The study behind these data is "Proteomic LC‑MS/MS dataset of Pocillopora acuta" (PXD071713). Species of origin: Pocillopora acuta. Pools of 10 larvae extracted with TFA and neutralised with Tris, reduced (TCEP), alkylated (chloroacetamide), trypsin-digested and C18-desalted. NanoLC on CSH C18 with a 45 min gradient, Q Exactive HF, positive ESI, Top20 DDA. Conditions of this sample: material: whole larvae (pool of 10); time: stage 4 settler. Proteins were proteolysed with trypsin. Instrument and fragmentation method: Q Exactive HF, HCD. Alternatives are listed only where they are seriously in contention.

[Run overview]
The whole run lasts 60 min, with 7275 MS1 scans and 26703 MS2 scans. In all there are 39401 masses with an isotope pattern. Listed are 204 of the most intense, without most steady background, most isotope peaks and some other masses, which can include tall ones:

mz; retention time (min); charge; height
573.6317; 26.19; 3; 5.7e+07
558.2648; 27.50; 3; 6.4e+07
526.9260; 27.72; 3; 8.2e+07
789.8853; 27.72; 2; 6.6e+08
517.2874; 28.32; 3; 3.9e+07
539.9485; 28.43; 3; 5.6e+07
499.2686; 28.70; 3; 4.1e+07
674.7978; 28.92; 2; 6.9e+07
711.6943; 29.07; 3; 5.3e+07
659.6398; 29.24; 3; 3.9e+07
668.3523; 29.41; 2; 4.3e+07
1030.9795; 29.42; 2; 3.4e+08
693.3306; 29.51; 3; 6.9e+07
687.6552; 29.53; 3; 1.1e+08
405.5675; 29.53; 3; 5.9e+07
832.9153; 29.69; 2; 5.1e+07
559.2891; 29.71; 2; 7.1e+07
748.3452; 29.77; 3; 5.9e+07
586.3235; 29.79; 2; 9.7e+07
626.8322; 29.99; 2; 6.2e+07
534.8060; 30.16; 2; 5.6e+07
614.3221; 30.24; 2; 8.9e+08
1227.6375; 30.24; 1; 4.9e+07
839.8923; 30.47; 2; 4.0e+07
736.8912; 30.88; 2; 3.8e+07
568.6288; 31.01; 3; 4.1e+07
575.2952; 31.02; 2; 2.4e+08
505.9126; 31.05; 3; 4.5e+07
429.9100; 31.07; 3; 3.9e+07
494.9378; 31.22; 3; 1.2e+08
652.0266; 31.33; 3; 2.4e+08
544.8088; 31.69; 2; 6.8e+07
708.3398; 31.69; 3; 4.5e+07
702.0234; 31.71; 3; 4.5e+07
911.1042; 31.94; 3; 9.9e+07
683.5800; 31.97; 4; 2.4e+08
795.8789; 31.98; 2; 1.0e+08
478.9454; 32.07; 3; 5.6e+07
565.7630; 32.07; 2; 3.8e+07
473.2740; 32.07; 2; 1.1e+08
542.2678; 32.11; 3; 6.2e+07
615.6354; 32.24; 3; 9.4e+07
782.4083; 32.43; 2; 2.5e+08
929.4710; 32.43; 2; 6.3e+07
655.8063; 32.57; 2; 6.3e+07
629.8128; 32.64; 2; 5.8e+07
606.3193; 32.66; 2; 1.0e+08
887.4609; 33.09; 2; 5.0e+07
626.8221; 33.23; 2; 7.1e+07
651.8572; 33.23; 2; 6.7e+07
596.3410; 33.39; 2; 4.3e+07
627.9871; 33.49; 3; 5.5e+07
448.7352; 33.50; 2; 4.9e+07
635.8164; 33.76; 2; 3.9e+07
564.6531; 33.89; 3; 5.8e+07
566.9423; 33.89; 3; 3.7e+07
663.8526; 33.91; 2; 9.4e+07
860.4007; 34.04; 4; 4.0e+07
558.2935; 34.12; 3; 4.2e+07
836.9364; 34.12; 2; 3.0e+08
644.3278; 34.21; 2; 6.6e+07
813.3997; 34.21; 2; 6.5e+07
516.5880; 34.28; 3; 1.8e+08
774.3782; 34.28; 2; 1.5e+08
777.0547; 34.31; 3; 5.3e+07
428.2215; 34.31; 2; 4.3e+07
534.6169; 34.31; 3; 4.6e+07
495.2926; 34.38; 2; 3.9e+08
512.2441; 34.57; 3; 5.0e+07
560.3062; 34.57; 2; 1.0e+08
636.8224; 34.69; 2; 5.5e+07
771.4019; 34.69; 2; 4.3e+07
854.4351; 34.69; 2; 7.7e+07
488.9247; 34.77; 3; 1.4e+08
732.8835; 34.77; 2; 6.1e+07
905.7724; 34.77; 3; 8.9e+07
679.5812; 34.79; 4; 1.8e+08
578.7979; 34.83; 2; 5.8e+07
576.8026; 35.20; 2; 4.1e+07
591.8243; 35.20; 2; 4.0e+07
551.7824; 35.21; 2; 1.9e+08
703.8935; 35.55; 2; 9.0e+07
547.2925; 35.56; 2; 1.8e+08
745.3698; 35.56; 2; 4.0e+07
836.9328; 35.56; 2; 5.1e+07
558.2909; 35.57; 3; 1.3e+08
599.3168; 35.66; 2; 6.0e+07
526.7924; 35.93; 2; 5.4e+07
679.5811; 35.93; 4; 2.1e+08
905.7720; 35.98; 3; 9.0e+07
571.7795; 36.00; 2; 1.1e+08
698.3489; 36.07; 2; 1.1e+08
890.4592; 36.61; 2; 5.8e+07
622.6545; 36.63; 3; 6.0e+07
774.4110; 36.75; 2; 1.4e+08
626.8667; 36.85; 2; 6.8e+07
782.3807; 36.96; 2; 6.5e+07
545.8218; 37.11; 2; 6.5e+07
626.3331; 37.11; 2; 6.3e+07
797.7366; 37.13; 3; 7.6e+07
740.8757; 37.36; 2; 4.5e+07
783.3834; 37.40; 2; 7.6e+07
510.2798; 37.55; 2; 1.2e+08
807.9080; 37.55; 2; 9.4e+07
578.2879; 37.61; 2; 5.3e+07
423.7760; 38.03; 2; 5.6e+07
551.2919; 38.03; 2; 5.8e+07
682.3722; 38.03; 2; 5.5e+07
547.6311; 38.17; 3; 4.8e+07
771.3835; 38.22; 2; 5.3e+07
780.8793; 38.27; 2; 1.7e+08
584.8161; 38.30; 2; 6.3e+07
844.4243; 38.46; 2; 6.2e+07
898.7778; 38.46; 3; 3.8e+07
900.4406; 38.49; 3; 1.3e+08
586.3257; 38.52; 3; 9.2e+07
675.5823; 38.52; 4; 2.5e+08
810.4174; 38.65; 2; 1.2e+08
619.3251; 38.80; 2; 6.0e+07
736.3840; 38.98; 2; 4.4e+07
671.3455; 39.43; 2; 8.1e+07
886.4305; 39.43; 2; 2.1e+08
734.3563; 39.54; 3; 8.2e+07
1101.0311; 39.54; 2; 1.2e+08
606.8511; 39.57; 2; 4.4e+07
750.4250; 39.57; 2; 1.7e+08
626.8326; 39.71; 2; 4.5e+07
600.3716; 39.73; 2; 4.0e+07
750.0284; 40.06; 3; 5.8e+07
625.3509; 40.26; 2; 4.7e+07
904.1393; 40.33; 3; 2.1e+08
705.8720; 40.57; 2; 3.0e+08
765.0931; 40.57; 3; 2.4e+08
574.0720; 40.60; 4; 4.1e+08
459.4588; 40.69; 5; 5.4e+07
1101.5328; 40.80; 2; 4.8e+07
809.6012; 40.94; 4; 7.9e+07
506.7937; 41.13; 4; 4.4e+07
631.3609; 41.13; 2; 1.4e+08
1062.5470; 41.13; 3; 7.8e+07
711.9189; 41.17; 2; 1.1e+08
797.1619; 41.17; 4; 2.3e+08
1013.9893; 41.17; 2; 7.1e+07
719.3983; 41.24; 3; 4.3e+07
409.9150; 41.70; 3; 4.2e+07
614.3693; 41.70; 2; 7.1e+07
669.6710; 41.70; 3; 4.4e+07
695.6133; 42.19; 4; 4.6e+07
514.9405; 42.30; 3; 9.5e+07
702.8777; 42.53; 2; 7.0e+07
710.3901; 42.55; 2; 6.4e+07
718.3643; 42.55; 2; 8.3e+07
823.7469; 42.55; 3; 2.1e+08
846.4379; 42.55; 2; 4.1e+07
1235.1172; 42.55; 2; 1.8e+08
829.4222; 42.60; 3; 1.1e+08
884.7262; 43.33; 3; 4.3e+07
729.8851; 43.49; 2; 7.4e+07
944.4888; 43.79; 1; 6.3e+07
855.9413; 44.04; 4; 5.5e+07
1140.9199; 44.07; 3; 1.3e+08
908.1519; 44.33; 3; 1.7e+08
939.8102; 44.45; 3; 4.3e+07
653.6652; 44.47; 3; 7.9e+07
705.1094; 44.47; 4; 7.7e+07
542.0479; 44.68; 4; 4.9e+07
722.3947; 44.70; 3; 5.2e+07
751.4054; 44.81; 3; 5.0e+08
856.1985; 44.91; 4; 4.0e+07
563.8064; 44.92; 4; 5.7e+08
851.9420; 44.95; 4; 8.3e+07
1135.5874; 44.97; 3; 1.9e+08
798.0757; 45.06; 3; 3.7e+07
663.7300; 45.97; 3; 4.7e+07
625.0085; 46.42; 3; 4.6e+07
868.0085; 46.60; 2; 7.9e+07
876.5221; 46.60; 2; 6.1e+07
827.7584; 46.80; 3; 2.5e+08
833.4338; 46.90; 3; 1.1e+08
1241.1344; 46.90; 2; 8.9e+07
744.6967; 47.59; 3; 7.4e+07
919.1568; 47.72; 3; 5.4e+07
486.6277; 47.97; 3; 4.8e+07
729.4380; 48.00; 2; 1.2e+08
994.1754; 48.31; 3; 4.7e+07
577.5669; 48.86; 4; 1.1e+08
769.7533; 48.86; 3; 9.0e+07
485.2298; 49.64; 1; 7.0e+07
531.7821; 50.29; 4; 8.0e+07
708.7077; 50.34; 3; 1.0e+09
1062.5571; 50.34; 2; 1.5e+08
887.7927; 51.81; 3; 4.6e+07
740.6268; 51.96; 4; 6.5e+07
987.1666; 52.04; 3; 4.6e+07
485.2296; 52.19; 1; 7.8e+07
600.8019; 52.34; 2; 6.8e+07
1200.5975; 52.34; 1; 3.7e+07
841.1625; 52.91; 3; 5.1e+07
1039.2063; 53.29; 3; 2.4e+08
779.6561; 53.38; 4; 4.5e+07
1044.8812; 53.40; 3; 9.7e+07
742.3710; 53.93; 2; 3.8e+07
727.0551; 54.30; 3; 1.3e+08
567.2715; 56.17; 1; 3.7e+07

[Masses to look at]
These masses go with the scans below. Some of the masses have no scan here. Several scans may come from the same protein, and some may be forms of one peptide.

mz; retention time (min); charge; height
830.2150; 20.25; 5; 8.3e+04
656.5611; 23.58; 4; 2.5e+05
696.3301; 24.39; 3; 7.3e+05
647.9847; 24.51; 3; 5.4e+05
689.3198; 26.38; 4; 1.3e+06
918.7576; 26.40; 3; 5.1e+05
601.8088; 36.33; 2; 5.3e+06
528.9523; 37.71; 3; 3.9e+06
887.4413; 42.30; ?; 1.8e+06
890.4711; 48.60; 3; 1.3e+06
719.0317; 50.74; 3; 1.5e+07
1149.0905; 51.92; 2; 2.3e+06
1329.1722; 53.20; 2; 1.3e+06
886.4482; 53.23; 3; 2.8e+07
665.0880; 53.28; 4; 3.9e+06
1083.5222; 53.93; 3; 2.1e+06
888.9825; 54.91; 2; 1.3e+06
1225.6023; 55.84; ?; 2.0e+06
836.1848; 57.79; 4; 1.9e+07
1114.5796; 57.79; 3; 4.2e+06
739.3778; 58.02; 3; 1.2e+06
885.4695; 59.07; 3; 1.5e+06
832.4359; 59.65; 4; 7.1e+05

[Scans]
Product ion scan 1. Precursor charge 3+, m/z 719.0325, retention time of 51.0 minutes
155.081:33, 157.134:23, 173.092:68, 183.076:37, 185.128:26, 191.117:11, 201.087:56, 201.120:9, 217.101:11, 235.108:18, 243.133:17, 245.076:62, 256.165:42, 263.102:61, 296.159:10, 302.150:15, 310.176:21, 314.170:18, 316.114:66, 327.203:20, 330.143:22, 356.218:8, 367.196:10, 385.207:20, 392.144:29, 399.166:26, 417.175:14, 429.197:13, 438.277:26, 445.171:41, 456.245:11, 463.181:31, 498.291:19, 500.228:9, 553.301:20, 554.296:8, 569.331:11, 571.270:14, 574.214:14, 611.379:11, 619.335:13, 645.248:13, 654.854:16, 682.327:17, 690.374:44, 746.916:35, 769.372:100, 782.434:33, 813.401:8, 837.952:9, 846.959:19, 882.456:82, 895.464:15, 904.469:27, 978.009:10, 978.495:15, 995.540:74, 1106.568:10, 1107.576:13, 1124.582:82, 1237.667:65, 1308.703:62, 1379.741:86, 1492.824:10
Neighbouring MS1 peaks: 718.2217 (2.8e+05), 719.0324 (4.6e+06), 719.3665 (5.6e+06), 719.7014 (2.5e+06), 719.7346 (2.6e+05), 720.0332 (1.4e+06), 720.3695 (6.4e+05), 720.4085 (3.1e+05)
Annotated peaks: 310.176 [y2], 553.301 [y4], 769.372 [y6], 882.456 [y7], 995.540 [y8], 1124.582 [y9], 1237.667 [y10], 619.335 [y10++], 1308.703 [y11], 654.854 [y11++], 1379.741 [y12], 690.374 [y12++], 1492.824 [y13], 746.916 [y13++], 782.434 [y14++], 846.959 [y15++], 904.469 [y16++], 978.009 [y17++], 201.087 [b2], 463.181 [b4], 1106.568 [y9-H2O], 837.952 [y15-H2O++], 895.464 [y16-H2O++], 183.076 [b2-H2O], 330.143 [b3-H2O], 445.171 [b4-H2O], 574.214 [b5-H2O], 645.248 [b6-H2O], 173.092 [a2], 157.134 [internal AI-CO], 185.128 [internal AI], 235.108 [internal FD-CO], 243.133 [internal LE], 245.076 [internal DE], 256.165 [internal AIA], 263.102 [internal FD], 296.159 [internal EAI-H2O], 314.170 [internal EAI], 316.114 [internal DEA], 327.203 [internal AIAA], 356.218 [internal LEL], 385.207 [internal EAIA], 392.144 [internal FDE], 429.197 [internal DEAI], 1107.576 [y9-H2O M+1]
Match: EAFDEAIAALELLSEDKYK (firm)
From: 14-3-3 domain-containing protein (pdam_00013981, A0A3M6TIC7, Pocillopora damicornis)

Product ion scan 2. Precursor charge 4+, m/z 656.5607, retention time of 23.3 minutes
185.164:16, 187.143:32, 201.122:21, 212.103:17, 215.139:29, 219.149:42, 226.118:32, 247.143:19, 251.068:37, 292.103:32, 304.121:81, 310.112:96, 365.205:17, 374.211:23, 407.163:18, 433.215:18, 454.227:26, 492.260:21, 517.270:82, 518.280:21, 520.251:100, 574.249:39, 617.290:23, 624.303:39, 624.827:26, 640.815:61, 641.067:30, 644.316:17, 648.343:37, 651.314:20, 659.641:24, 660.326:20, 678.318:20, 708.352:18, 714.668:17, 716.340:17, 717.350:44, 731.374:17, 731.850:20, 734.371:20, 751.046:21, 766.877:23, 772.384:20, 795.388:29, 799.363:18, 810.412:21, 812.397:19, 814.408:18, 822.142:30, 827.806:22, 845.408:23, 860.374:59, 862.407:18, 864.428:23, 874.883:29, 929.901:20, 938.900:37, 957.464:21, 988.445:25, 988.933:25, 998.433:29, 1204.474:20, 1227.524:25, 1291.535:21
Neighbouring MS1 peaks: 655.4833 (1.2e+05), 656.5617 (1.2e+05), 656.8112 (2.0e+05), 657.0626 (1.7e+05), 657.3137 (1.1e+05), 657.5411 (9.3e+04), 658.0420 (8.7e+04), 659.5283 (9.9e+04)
Annotated peaks: 454.227 [y4], 617.290 [y5], 1291.535 [y10], 938.900 [y15++], 988.445 [y16++], 310.112 [b3], 407.163 [b4], 520.251 [b5], 648.343 [b6], 374.211 [b7++], 929.901 [y15-H2O++], 292.103 [b3-H2O], 365.205 [b7-H2O++], 731.374 [b13-H2O++]
Match: HGDPLKVEDVNKFDQM[+15.9949]HYYGSK (good)
From: Methyltransferase domain-containing protein (pdam_00020526, A0A3M6TCH8, Pocillopora damicornis)

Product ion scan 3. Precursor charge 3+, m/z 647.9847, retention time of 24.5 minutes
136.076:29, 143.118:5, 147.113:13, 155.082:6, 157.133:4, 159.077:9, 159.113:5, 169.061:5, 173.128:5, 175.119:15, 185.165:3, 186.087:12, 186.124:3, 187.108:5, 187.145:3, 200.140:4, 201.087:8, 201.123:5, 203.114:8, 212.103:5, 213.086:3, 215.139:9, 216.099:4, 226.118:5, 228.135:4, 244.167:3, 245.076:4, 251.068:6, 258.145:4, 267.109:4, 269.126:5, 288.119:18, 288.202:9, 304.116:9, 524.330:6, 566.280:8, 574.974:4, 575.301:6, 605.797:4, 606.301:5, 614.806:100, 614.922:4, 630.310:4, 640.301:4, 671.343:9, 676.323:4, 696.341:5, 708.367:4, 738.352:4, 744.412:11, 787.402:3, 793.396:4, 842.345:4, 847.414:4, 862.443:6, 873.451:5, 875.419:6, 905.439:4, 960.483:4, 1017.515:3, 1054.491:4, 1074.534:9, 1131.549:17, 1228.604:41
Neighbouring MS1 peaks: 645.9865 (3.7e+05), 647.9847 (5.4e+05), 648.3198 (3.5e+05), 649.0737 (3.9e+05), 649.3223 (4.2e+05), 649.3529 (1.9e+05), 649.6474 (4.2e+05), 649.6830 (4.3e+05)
Annotated peaks: 175.119 [y1], 288.202 [y2], 524.330 [y4], 744.412 [y6], 873.451 [y7], 960.483 [y8], 1017.515 [y9], 1074.534 [y10], 1131.549 [y11], 566.280 [y11++], 1228.604 [y12], 614.806 [y12++], 671.343 [y13++], 186.087 [b3], 605.797 [y12-H2O++], 606.301 [y12-NH3++], 875.419 [b19-H2O++], 155.082 [internal PG], 159.077 [internal SA], 201.087 [internal AE], 212.103 [internal PGG], 216.099 [internal QS], 269.126 [internal PGGG], 288.119 [internal SAE], 136.076 [immonium Y]
Match: GAGQSAEIPGGGSEGYHVLR (firm)
From: PDZ GRASP-type domain-containing protein (pdam_00005297, A0A3M6TSH1, Pocillopora damicornis)

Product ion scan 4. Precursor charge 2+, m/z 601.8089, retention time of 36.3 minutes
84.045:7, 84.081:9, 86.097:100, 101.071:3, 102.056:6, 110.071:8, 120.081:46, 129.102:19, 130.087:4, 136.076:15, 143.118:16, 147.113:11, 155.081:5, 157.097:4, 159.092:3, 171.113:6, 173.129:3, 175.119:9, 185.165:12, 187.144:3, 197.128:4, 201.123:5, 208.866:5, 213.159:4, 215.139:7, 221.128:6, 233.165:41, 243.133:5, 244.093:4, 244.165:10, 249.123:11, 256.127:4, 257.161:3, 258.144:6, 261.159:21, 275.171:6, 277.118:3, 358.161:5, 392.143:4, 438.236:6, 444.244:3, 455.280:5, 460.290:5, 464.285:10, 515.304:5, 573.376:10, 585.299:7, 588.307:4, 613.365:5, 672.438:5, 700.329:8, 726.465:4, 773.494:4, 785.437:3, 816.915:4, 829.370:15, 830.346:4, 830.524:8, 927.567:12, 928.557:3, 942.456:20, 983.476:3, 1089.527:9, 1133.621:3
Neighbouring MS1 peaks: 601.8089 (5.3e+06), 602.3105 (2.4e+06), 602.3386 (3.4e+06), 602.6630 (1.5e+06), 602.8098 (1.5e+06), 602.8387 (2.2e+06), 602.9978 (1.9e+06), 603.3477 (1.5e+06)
Annotated peaks: 147.113 [y1], 275.171 [y2], 438.236 [y3], 585.299 [y4], 700.329 [y5], 829.370 [y6], 942.456 [y7], 1089.527 [y8], 261.159 [b2], 129.102 [y1-H2O], 130.087 [y1-NH3], 257.161 [y2-H2O], 258.144 [y2-NH3], 233.165 [a2], 215.139 [internal IE-CO], 243.133 [internal IE], 358.161 [internal IED], 392.143 [internal EDF], 84.045 [immonium E-H2O], 84.081 [immonium K-NH3], 86.097 [immonium L/I], 101.071 [immonium Q], 102.056 [immonium E], 120.081 [immonium F], 136.076 [immonium Y]
Match: IFIEDFYQK (firm)
From: Methyltransferase domain-containing protein (pdam_00020526, A0A3M6TCH8, Pocillopora damicornis)

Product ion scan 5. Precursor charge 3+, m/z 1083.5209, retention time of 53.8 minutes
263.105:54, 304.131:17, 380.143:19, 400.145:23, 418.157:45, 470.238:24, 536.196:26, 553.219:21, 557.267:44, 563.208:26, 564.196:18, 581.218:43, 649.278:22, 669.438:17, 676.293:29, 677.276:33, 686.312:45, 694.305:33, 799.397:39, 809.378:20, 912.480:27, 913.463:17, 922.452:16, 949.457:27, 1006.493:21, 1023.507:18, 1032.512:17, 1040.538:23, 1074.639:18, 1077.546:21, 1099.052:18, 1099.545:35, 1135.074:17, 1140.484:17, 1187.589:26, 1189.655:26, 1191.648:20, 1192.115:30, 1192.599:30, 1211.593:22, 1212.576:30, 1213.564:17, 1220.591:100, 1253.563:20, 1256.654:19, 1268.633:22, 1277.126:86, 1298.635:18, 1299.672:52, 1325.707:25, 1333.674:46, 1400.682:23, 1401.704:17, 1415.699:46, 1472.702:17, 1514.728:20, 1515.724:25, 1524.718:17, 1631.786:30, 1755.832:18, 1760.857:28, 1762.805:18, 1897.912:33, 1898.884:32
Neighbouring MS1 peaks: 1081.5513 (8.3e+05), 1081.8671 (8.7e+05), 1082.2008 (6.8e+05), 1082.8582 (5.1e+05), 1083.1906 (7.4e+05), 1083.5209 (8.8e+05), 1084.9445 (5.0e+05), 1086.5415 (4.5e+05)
Annotated peaks: 470.238 [y4], 557.267 [y5], 686.312 [y6], 799.397 [y7], 912.480 [y8], 1040.538 [y9], 1187.589 [y10], 1415.699 [y12], 1631.786 [y14], 1760.857 [y15], 1897.912 [y16], 949.457 [y16++], 1099.052 [y19++], 1220.591 [y22++], 1277.126 [y23++], 1333.674 [y24++], 1472.702 [y26++], 418.157 [b4], 581.218 [b5], 694.305 [b6], 1023.507 [y9-NH3], 1211.593 [y22-H2O++], 1268.633 [y23-NH3++], 1514.728 [y27-NH3++], 400.145 [b4-H2O], 563.208 [b5-H2O], 564.196 [b5-NH3], 676.293 [b6-H2O], 677.276 [b6-NH3], 380.143 [internal TDY], 1099.545 [y19++ M+1]
Match: SNTDYIIGADSVLHESEDLFQLIESHEGK isolated at M+2 (firm)
From: PDZ GRASP-type domain-containing protein (pdam_00005297, A0A3M6TSH1, Pocillopora damicornis)

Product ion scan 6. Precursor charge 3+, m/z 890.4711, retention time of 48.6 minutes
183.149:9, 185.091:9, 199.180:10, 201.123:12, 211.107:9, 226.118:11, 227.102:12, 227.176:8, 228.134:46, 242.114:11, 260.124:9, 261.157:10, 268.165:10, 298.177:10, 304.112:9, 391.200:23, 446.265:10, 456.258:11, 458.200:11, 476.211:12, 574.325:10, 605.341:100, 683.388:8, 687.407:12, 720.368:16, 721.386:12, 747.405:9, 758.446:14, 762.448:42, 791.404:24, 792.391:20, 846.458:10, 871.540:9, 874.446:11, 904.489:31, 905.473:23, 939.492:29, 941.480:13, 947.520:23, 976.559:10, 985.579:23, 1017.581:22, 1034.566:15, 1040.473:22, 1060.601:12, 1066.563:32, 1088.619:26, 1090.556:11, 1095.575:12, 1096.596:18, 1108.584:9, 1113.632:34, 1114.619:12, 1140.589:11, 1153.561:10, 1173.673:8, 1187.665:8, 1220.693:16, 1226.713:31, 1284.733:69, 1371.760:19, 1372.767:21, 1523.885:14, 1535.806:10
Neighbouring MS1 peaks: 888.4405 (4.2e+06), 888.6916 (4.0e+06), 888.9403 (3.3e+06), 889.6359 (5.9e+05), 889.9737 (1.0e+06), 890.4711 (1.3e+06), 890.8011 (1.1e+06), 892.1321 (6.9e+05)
Annotated peaks: 747.405 [y6], 947.520 [y8], 1060.601 [y9], 1173.673 [y10], 1535.806 [y13], 1066.563 [y19++], 228.134 [b2], 391.200 [b3], 1034.566 [y19-CH4SO++], 211.107 [b2-NH3]
Match: VQYFPEGSLLNTM[+15.9949]IISIIDSEKR (good)
From: PX domain-containing protein (pdam_00004897, A0A3M6TLX5, Pocillopora damicornis)

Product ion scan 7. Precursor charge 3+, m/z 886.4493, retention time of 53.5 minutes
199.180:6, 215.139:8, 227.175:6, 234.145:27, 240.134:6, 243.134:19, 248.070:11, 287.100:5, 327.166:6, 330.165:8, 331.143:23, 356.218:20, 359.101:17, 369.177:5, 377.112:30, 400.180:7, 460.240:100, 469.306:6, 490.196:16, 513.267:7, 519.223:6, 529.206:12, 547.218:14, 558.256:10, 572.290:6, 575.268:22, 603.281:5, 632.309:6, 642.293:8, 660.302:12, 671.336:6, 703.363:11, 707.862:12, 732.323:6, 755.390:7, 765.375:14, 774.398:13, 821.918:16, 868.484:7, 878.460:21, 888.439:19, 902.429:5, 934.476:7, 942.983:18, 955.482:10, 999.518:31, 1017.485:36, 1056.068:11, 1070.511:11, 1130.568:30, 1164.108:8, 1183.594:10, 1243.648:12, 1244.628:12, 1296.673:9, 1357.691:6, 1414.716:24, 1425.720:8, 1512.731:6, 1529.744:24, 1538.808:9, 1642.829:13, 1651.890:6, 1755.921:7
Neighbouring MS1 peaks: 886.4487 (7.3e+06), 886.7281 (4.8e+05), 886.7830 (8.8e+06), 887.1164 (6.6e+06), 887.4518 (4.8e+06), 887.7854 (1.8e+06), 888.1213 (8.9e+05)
Annotated peaks: 234.145 [y2], 460.240 [y4], 575.268 [y5], 703.363 [y6], 774.398 [y7], 888.439 [y8], 1017.485 [y9], 1130.568 [y10], 1357.691 [y12], 707.862 [y13++], 1529.744 [y14], 765.375 [y14++], 1642.829 [y15], 821.918 [y15++], 1755.921 [y16], 878.460 [y16++], 942.983 [y17++], 999.518 [y18++], 1056.068 [y19++], 1164.108 [y21++], 331.143 [b3], 547.218 [b5], 660.302 [b6], 902.429 [b8], 1512.731 [y14-NH3], 934.476 [y17-NH3++], 529.206 [b5-H2O], 642.293 [b6-H2O], 519.223 [a5], 632.309 [a6], 199.180 [internal IL-CO], 215.139 [internal EI-CO], 227.175 [internal IL], 243.134 [internal EI], 248.070 [internal C[+57.0215]S], 287.100 [internal DGN], 330.165 [internal SEI], 356.218 [internal EIL], 359.101 [internal C[+57.0215]SE-H2O], 377.112 [internal C[+57.0215]SE], 400.180 [internal LDGN], 469.306 [internal ILEL], 490.196 [internal IC[+57.0215]SE]
Match: GIC[+57.0215]SEILELLDGNLIENAKDPESK (firm)
From: 14-3-3 domain-containing protein (pdam_00013981, A0A3M6TIC7, Pocillopora damicornis)

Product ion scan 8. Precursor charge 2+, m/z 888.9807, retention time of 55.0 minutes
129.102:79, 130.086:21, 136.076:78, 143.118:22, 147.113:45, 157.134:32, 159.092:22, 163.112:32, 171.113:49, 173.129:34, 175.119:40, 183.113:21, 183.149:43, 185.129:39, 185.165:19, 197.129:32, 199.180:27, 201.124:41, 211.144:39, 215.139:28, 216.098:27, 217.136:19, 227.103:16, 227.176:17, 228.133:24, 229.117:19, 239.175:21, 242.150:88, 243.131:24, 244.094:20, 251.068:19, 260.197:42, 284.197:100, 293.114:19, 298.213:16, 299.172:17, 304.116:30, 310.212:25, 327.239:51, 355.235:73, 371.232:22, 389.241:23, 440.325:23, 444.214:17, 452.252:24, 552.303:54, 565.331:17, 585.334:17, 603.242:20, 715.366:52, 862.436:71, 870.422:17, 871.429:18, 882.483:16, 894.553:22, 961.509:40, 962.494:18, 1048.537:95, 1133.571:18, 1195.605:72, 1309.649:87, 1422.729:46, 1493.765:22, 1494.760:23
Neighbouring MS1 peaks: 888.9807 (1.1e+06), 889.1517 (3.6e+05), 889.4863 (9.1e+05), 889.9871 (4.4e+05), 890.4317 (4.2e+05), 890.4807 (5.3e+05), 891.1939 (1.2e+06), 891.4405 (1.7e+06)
Annotated peaks: 147.113 [y1], 260.197 [y2], 389.241 [y3], 552.303 [y4], 715.366 [y5], 862.436 [y6], 961.509 [y7], 1048.537 [y8], 1195.605 [y9], 1309.649 [y10], 1422.729 [y11], 1493.765 [y12], 171.113 [b2], 284.197 [b3], 355.235 [b4], 129.102 [y1-H2O], 130.086 [y1-NH3], 371.232 [y3-H2O], 565.331 [b6-NH3], 143.118 [a2], 327.239 [a4], 157.134 [internal LA-CO], 185.129 [internal LA], 228.133 [internal LN], 242.150 [internal GLA], 293.114 [internal YE], 298.213 [internal LAL], 299.172 [internal ALN], 603.242 [internal FYYE], 136.076 [immonium Y], 1494.760 [y12 M+1]
Match: LGLALNFSVFYYEIK (firm)
From: 14-3-3 domain-containing protein (pdam_00013981, A0A3M6TIC7, Pocillopora damicornis)

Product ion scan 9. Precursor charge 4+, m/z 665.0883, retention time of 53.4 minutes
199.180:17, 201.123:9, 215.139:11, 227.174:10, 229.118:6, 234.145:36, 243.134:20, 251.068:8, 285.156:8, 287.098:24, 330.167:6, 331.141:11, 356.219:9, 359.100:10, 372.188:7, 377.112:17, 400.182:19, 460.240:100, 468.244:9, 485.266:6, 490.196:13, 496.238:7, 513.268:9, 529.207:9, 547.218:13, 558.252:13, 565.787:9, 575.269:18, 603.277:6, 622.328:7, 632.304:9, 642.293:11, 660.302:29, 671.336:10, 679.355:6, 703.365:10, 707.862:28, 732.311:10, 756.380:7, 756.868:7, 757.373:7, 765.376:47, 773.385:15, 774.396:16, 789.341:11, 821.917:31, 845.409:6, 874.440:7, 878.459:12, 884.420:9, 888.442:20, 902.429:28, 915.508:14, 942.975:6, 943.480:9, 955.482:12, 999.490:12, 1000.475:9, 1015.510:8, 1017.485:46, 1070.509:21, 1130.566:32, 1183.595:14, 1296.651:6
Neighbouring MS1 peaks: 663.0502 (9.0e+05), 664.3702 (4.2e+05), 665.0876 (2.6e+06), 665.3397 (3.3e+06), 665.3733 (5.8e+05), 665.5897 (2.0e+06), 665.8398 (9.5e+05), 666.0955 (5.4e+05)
The same neutral mass as scan 7, in a different charge state and at about the same time. The peaks in common include that scan's y8, y9, y10, y13++, y14++, y15++, y16++ and y17++.
Annotated peaks: 234.145 [y2], 460.240 [y4], 575.269 [y5], 703.365 [y6], 774.396 [y7], 888.442 [y8], 1017.485 [y9], 1130.566 [y10], 565.787 [y10++], 622.328 [y11++], 679.355 [y12++], 707.862 [y13++], 765.376 [y14++], 821.917 [y15++], 878.459 [y16++], 942.975 [y17++], 331.141 [b3], 547.218 [b5], 660.302 [b6], 773.385 [b7], 902.429 [b8], 1015.510 [b9], 757.373 [y7-NH3], 756.868 [y14-NH3++], 529.207 [b5-H2O], 642.293 [b6-H2O], 884.420 [b8-H2O], 632.304 [a6], 199.180 [internal IL-CO], 201.123 [internal LD-CO], 215.139 [internal EI-CO], 227.174 [internal IL], 229.118 [internal LD], 243.134 [internal EI], 285.156 [internal GNL], 287.098 [internal DGN], 330.167 [internal SEI], 356.219 [internal EIL], 359.100 [internal C[+57.0215]SE-H2O], 377.112 [internal C[+57.0215]SE], 400.182 [internal LDGN], 490.196 [internal IC[+57.0215]SE], 943.480 [y17++ M+1]
Match: GIC[+57.0215]SEILELLDGNLIENAKDPESK (firm)
From: 14-3-3 domain-containing protein (pdam_00013981, A0A3M6TIC7, Pocillopora damicornis)

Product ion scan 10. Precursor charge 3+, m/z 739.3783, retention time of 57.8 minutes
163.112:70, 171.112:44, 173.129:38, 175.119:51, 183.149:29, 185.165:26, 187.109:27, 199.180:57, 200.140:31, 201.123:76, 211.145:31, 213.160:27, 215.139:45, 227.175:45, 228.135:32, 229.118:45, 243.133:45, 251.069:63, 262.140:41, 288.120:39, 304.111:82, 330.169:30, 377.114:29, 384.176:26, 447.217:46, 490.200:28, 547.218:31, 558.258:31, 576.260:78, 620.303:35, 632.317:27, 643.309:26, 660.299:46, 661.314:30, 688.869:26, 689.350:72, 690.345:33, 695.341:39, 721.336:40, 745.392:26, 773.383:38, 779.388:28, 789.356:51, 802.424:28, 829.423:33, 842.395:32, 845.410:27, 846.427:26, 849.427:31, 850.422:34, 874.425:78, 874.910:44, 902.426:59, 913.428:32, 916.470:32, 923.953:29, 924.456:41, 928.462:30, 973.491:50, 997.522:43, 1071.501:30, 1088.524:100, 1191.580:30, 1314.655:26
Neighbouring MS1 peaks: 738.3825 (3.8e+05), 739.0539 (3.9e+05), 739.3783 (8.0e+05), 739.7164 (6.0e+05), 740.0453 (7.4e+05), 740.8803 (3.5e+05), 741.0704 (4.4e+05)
Against scan 9, the neutral mass is about 441.21 Da lighter. Shared peaks include scan 9's b5, b6, b7 and b8. Moved by the same mass: that scan's y9 to 576.260 (y5 here), y10 to 689.350 (y6 here).
Annotated peaks: 262.140 [y2], 447.217 [y4], 576.260 [y5], 689.350 [y6], 802.424 [y7], 916.470 [y8], 973.491 [y9], 1088.524 [y10], 171.112 [b2], 547.218 [b5], 660.299 [b6], 773.383 [b7], 902.426 [b8], 1071.501 [y10-NH3], 745.392 [a7], 874.425 [a8], 377.114 [internal C[+57.0215]SE]
Match: GIC[+57.0215]SEILELLDGNLIENAKD (firm)
From: 14-3-3 domain-containing protein (pdam_00013981, A0A3M6TIC7, Pocillopora damicornis)

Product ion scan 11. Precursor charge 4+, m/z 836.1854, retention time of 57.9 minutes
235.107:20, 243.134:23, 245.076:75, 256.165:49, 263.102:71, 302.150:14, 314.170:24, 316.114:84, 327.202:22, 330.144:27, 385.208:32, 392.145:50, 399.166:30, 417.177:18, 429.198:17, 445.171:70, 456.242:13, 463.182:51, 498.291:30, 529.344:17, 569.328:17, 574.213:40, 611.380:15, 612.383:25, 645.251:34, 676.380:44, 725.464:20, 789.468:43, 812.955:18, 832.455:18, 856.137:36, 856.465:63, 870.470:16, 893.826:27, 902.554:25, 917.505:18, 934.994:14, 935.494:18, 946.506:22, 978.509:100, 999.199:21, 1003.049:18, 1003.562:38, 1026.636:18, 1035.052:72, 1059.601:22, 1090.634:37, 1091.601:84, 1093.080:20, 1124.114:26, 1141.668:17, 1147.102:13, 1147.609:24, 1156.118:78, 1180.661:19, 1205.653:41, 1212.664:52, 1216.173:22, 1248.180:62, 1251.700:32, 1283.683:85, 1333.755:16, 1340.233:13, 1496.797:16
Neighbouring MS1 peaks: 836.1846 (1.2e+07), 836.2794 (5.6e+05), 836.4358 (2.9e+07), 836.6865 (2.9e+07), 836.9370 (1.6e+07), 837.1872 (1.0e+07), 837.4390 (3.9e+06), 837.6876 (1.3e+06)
Relative to scan 1, this peptide measures about 1186.64 Da heavier. Shared peaks include scan 1's b4. Moved by the same mass, divided by the ion's charge: scan 1's y2 to 1496.797 (y12 here), y10++ to 1212.664 (y20++ here), y11++ to 1248.180 (y21++ here), y12++ to 1283.683 (y22++ here), y13++ to 1340.233 (y23++ here).
Annotated peaks: 529.344 [y4], 676.380 [y5], 789.468 [y6], 902.554 [y7], 1090.634 [y9], 1205.653 [y10], 1333.755 [y11], 1496.797 [y12], 812.955 [y13++], 870.470 [y14++], 934.994 [y15++], 978.509 [y16++], 1035.052 [y17++], 1091.601 [y18++], 1156.118 [y19++], 1212.664 [y20++], 1248.180 [y21++], 832.455 [y21+++], 1283.683 [y22++], 856.137 [y22+++], 1340.233 [y23++], 893.826 [y23+++], 917.505 [y24+++], 463.182 [b4], 612.383 [y5-CH4SO], 725.464 [y6-CH4SO], 1026.636 [y9-CH4SO], 946.506 [y16-CH4SO++], 1003.049 [y17-CH4SO++], 1059.601 [y18-CH4SO++], 1124.114 [y19-CH4SO++], 1147.102 [y19-H2O++], 1147.609 [y19-NH3++], 1180.661 [y20-CH4SO++], 1216.173 [y21-CH4SO++], 1251.700 [y22-CH4SO++], 330.144 [b3-H2O], 445.171 [b4-H2O], 574.213 [b5-H2O], 645.251 [b6-H2O], 235.107 [internal FD-CO], 243.134 [internal LE], 245.076 [internal DE], 256.165 [internal AIA], 263.102 [internal FD], 314.170 [internal EAI], 316.114 [internal DEA], 327.202 [internal AIAA], 385.208 [internal EAIA], 392.145 [internal FDE], 429.198 [internal DEAI], 856.465 [y22+++ M+1], 935.494 [y15++ M+1]
Match: EAFDEAIAALELLSEDKYKDSTLIM[+15.9949]QLLR (firm)
From: 14-3-3 domain-containing protein (pdam_00013981, A0A3M6TIC7, Pocillopora damicornis)

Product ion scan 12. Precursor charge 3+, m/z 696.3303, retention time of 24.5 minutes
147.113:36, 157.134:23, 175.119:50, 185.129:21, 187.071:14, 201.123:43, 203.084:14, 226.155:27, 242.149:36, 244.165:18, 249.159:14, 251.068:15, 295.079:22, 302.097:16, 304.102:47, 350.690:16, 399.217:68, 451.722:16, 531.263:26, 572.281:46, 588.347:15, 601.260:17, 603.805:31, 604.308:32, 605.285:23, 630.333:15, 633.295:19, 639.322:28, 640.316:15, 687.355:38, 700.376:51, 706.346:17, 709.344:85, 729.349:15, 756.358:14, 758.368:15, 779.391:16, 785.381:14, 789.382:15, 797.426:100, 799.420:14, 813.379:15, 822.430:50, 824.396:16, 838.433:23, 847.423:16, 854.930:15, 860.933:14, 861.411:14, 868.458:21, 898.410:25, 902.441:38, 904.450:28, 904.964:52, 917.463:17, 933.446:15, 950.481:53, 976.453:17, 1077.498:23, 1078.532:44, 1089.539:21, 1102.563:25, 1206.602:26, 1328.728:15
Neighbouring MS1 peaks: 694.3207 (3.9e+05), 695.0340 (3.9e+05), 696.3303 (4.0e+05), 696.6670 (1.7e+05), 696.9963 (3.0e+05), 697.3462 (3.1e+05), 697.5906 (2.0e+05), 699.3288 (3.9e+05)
Annotated peaks: 175.119 [y1], 700.376 [y7], 350.690 [y7++], 797.426 [y8], 399.217 [y8++], 868.458 [y9], 295.079 [b2], 601.260 [b10-H2O++]
Match: M[+15.9949]M[+15.9949]SPIQHFNTAPPVGSANR (good)
From: Purple acid phosphatase (pdam_00012399, A0A3M6TYY5, Pocillopora damicornis)

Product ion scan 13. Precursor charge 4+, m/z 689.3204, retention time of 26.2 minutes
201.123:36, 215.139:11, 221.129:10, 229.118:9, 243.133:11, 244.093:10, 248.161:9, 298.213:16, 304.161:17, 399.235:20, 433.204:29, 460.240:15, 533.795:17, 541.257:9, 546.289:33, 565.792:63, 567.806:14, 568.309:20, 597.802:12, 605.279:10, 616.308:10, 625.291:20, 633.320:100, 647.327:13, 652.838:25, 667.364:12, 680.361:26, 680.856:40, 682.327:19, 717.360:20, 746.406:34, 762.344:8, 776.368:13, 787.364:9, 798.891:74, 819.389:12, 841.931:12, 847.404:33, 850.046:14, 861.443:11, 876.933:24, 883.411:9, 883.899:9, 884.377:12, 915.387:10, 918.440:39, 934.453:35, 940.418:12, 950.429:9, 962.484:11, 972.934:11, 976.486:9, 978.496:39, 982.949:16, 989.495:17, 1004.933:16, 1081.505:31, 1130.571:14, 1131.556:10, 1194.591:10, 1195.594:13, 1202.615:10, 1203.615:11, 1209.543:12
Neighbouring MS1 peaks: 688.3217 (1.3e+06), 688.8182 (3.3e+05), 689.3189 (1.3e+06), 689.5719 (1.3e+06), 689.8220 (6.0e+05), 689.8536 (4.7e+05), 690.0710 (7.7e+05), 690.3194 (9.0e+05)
Annotated peaks: 304.161 [y2], 433.204 [y3], 546.289 [y4], 633.320 [y5], 746.406 [y6], 989.495 [y9], 616.308 [y11++], 940.418 [b16++], 1004.933 [b17++], 244.093 [internal EGG], 298.213 [internal IAL]
Match: YDEM[+15.9949]KDHM[+15.9949]KEIALEGGELSIEER (good)
From: 14-3-3 domain-containing protein (pdam_00013981, A0A3M6TIC7, Pocillopora damicornis)

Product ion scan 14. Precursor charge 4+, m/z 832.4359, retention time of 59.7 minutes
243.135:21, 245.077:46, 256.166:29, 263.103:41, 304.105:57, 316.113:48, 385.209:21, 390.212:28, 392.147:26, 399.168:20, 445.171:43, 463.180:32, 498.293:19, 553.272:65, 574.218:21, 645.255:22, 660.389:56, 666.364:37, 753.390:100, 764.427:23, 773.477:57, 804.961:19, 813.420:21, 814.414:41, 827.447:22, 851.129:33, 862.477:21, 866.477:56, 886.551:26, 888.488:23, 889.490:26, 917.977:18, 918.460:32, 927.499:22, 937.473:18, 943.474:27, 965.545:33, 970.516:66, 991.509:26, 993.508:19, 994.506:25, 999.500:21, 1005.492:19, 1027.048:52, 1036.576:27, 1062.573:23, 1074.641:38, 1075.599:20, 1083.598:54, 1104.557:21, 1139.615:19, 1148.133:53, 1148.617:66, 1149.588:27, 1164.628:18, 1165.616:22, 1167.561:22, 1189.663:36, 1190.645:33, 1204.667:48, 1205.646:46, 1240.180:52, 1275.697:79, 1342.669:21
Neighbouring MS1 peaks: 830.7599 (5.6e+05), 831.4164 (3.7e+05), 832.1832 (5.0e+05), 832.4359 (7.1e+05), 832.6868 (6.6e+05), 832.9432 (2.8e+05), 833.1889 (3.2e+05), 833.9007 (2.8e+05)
Annotated peaks: 660.389 [y5], 773.477 [y6], 886.551 [y7], 1074.641 [y9], 1189.663 [y10], 804.961 [y13++], 862.477 [y14++], 970.516 [y16++], 1027.048 [y17++], 1083.598 [y18++], 1148.133 [y19++], 1204.667 [y20++], 1240.180 [y21++], 1275.697 [y22++], 888.488 [y23+++], 463.180 [b4], 917.977 [y15-H2O++], 1139.615 [y19-NH3++], 445.171 [b4-H2O], 574.218 [b5-H2O], 645.255 [b6-H2O], 256.166 [internal AIA], 316.113 [internal DEA], 385.209 [internal EAIA], 392.147 [internal FDE]
Match: EAFDEAIAALELLSEDKYKDSTLIMQLLR isolated at M+1 (firm)
From: 14-3-3 domain-containing protein (pdam_00013981, A0A3M6TIC7, Pocillopora damicornis)

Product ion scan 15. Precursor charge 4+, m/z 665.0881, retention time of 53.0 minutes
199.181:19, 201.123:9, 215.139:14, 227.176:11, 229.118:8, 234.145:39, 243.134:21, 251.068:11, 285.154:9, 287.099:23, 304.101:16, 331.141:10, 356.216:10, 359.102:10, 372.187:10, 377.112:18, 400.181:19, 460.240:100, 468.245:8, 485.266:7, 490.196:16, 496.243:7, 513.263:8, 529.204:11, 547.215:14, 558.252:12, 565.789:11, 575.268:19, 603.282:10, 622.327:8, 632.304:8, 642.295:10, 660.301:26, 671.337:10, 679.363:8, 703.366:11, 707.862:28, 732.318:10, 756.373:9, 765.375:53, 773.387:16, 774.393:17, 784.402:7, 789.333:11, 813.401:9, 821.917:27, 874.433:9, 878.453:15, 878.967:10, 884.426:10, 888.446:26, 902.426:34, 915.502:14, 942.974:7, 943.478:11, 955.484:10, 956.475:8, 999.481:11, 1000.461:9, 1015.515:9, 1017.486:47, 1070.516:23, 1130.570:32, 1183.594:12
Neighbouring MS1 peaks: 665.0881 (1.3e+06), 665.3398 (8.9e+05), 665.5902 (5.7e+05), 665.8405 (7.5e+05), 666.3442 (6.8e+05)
Same precursor as scan 9 and at about the same time. Recurring here: that scan's y10, y10++, y11++, y13++, y14++, y15++, y16++ and y17++.
Annotated peaks: 234.145 [y2], 460.240 [y4], 575.268 [y5], 703.366 [y6], 774.393 [y7], 888.446 [y8], 1017.486 [y9], 1130.570 [y10], 565.789 [y10++], 622.327 [y11++], 707.862 [y13++], 765.375 [y14++], 821.917 [y15++], 878.453 [y16++], 942.974 [y17++], 331.141 [b3], 547.215 [b5], 660.301 [b6], 773.387 [b7], 902.426 [b8], 1015.515 [b9], 999.481 [y9-H2O], 1000.461 [y9-NH3], 756.373 [y14-H2O++], 813.401 [y15-NH3++], 529.204 [b5-H2O], 642.295 [b6-H2O], 884.426 [b8-H2O], 632.304 [a6], 874.433 [a8], 199.181 [internal IL-CO], 201.123 [internal LD-CO], 215.139 [internal EI-CO], 227.176 [internal IL], 229.118 [internal LD], 243.134 [internal EI], 285.154 [internal GNL], 287.099 [internal DGN], 356.216 [internal EIL], 359.102 [internal C[+57.0215]SE-H2O], 377.112 [internal C[+57.0215]SE], 400.181 [internal LDGN], 490.196 [internal IC[+57.0215]SE], 943.478 [y17++ M+1]
Match: GIC[+57.0215]SEILELLDGNLIENAKDPESK (firm)
From: 14-3-3 domain-containing protein (pdam_00013981, A0A3M6TIC7, Pocillopora damicornis)

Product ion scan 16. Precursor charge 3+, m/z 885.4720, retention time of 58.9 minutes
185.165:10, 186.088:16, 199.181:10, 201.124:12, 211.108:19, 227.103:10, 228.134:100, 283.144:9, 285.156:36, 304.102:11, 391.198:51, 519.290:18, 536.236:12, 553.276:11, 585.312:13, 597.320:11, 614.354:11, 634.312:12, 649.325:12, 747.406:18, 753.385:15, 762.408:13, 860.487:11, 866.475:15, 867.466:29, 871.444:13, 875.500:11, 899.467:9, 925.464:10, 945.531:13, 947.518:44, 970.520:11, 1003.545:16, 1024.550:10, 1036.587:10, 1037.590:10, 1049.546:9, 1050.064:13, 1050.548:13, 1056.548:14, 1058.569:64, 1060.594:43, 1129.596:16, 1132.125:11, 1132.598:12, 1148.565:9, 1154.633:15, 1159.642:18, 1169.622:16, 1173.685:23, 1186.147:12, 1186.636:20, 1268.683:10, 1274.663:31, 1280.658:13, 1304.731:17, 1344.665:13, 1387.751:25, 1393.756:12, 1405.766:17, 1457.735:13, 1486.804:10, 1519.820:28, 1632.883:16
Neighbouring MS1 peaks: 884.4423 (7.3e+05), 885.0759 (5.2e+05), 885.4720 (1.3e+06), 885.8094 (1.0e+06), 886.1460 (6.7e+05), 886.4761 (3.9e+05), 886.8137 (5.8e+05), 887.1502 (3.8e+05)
Annotated peaks: 519.290 [y4], 634.312 [y5], 747.406 [y6], 860.487 [y7], 947.518 [y8], 1060.594 [y9], 1173.685 [y10], 1304.731 [y11], 1405.766 [y12], 1519.820 [y13], 1632.883 [y14], 945.531 [y17++], 1058.569 [y19++], 1132.125 [y20++], 228.134 [b2], 391.198 [b3], 1387.751 [y12-H2O], 1049.546 [y19-H2O++], 1050.064 [y19-NH3++], 1268.683 [y22-H2O++], 211.108 [b2-NH3], 201.124 [internal SL], 227.103 [internal PE]
Match: VQYFPEGSLLNTMIISIIDSEKR isolated at M+1 (firm)
From: PX domain-containing protein (pdam_00004897, A0A3M6TLX5, Pocillopora damicornis)

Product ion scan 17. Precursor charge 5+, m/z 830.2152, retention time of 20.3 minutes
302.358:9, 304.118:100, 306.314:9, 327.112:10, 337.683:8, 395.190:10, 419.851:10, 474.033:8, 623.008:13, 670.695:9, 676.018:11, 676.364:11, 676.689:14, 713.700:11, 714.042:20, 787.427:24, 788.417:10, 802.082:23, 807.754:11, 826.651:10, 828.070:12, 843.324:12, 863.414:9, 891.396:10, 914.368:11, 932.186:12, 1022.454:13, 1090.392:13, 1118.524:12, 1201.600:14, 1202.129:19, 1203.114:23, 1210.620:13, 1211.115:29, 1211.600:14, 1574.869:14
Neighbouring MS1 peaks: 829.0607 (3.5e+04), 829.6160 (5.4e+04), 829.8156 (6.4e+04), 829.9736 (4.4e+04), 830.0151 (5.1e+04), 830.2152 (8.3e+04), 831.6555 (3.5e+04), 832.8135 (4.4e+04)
Annotated peaks: no ion series assigned
Match: not identified

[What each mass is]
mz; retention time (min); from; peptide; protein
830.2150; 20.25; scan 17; no label; -
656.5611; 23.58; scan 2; HGDPLKVEDVNKFDQM[+15.9949]HYYGSK; Methyltransferase domain-containing protein (A0A3M6TCH8)
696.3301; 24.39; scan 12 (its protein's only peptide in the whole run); M[+15.9949]M[+15.9949]SPIQHFNTAPPVGSANR; Purple acid phosphatase (A0A3M6TYY5) (rests on one peptide)
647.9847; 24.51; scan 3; GAGQSAEIPGGGSEGYHVLR; PDZ GRASP-type domain-containing protein (A0A3M6TSH1)
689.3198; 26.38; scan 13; YDEM[+15.9949]KDHM[+15.9949]KEIALEGGELSIEER; 14-3-3 domain-containing protein (A0A3M6TIC7)
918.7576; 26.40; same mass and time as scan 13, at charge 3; YDEM[+15.9949]KDHM[+15.9949]KEIALEGGELSIEER; 14-3-3 domain-containing protein (A0A3M6TIC7)
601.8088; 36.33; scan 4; IFIEDFYQK; Methyltransferase domain-containing protein (A0A3M6TCH8)
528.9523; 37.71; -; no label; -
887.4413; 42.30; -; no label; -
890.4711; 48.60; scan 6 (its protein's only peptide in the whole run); VQYFPEGSLLNTM[+15.9949]IISIIDSEKR; PX domain-containing protein (A0A3M6TLX5) (rests on one peptide)
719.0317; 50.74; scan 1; EAFDEAIAALELLSEDKYK; 14-3-3 domain-containing protein (A0A3M6TIC7)
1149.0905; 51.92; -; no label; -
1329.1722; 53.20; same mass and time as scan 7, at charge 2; GIC[+57.0215]SEILELLDGNLIENAKDPESK; 14-3-3 domain-containing protein (A0A3M6TIC7)
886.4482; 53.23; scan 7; GIC[+57.0215]SEILELLDGNLIENAKDPESK; 14-3-3 domain-containing protein (A0A3M6TIC7)
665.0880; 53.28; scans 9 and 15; GIC[+57.0215]SEILELLDGNLIENAKDPESK; 14-3-3 domain-containing protein (A0A3M6TIC7)
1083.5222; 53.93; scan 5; SNTDYIIGADSVLHESEDLFQLIESHEGK isolated at M+2; PDZ GRASP-type domain-containing protein (A0A3M6TSH1)
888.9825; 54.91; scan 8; LGLALNFSVFYYEIK; 14-3-3 domain-containing protein (A0A3M6TIC7)
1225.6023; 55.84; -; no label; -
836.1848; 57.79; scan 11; EAFDEAIAALELLSEDKYKDSTLIM[+15.9949]QLLR; 14-3-3 domain-containing protein (A0A3M6TIC7)
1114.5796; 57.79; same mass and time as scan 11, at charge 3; EAFDEAIAALELLSEDKYKDSTLIM[+15.9949]QLLR; 14-3-3 domain-containing protein (A0A3M6TIC7)
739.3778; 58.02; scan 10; GIC[+57.0215]SEILELLDGNLIENAKD; 14-3-3 domain-containing protein (A0A3M6TIC7)
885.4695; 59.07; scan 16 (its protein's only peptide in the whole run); VQYFPEGSLLNTMIISIIDSEKR isolated at M+1; PX domain-containing protein (A0A3M6TLX5) (rests on one peptide)
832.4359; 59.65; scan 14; EAFDEAIAALELLSEDKYKDSTLIMQLLR isolated at M+1; 14-3-3 domain-containing protein (A0A3M6TIC7)

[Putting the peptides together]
- Scans 1, 7, 8, 9, 10, 11, 13, 14 and 15: 6 peptides of 14-3-3 domain-containing protein (pdam_00013981, A0A3M6TIC7, Pocillopora damicornis). These scans cover residues 20-42, 92-115, 171-185 and 197-225 of its 381 residues.
- Scans 2 and 4: 2 peptides of Methyltransferase domain-containing protein (pdam_00020526, A0A3M6TCH8, Pocillopora damicornis). These scans cover residues 32-53 and 167-175 of its 282 residues.
- Scans 3 and 5: 2 peptides of PDZ GRASP-type domain-containing protein (pdam_00005297, A0A3M6TSH1, Pocillopora damicornis). These scans cover residues 2-21 and 131-159 of its 398 residues.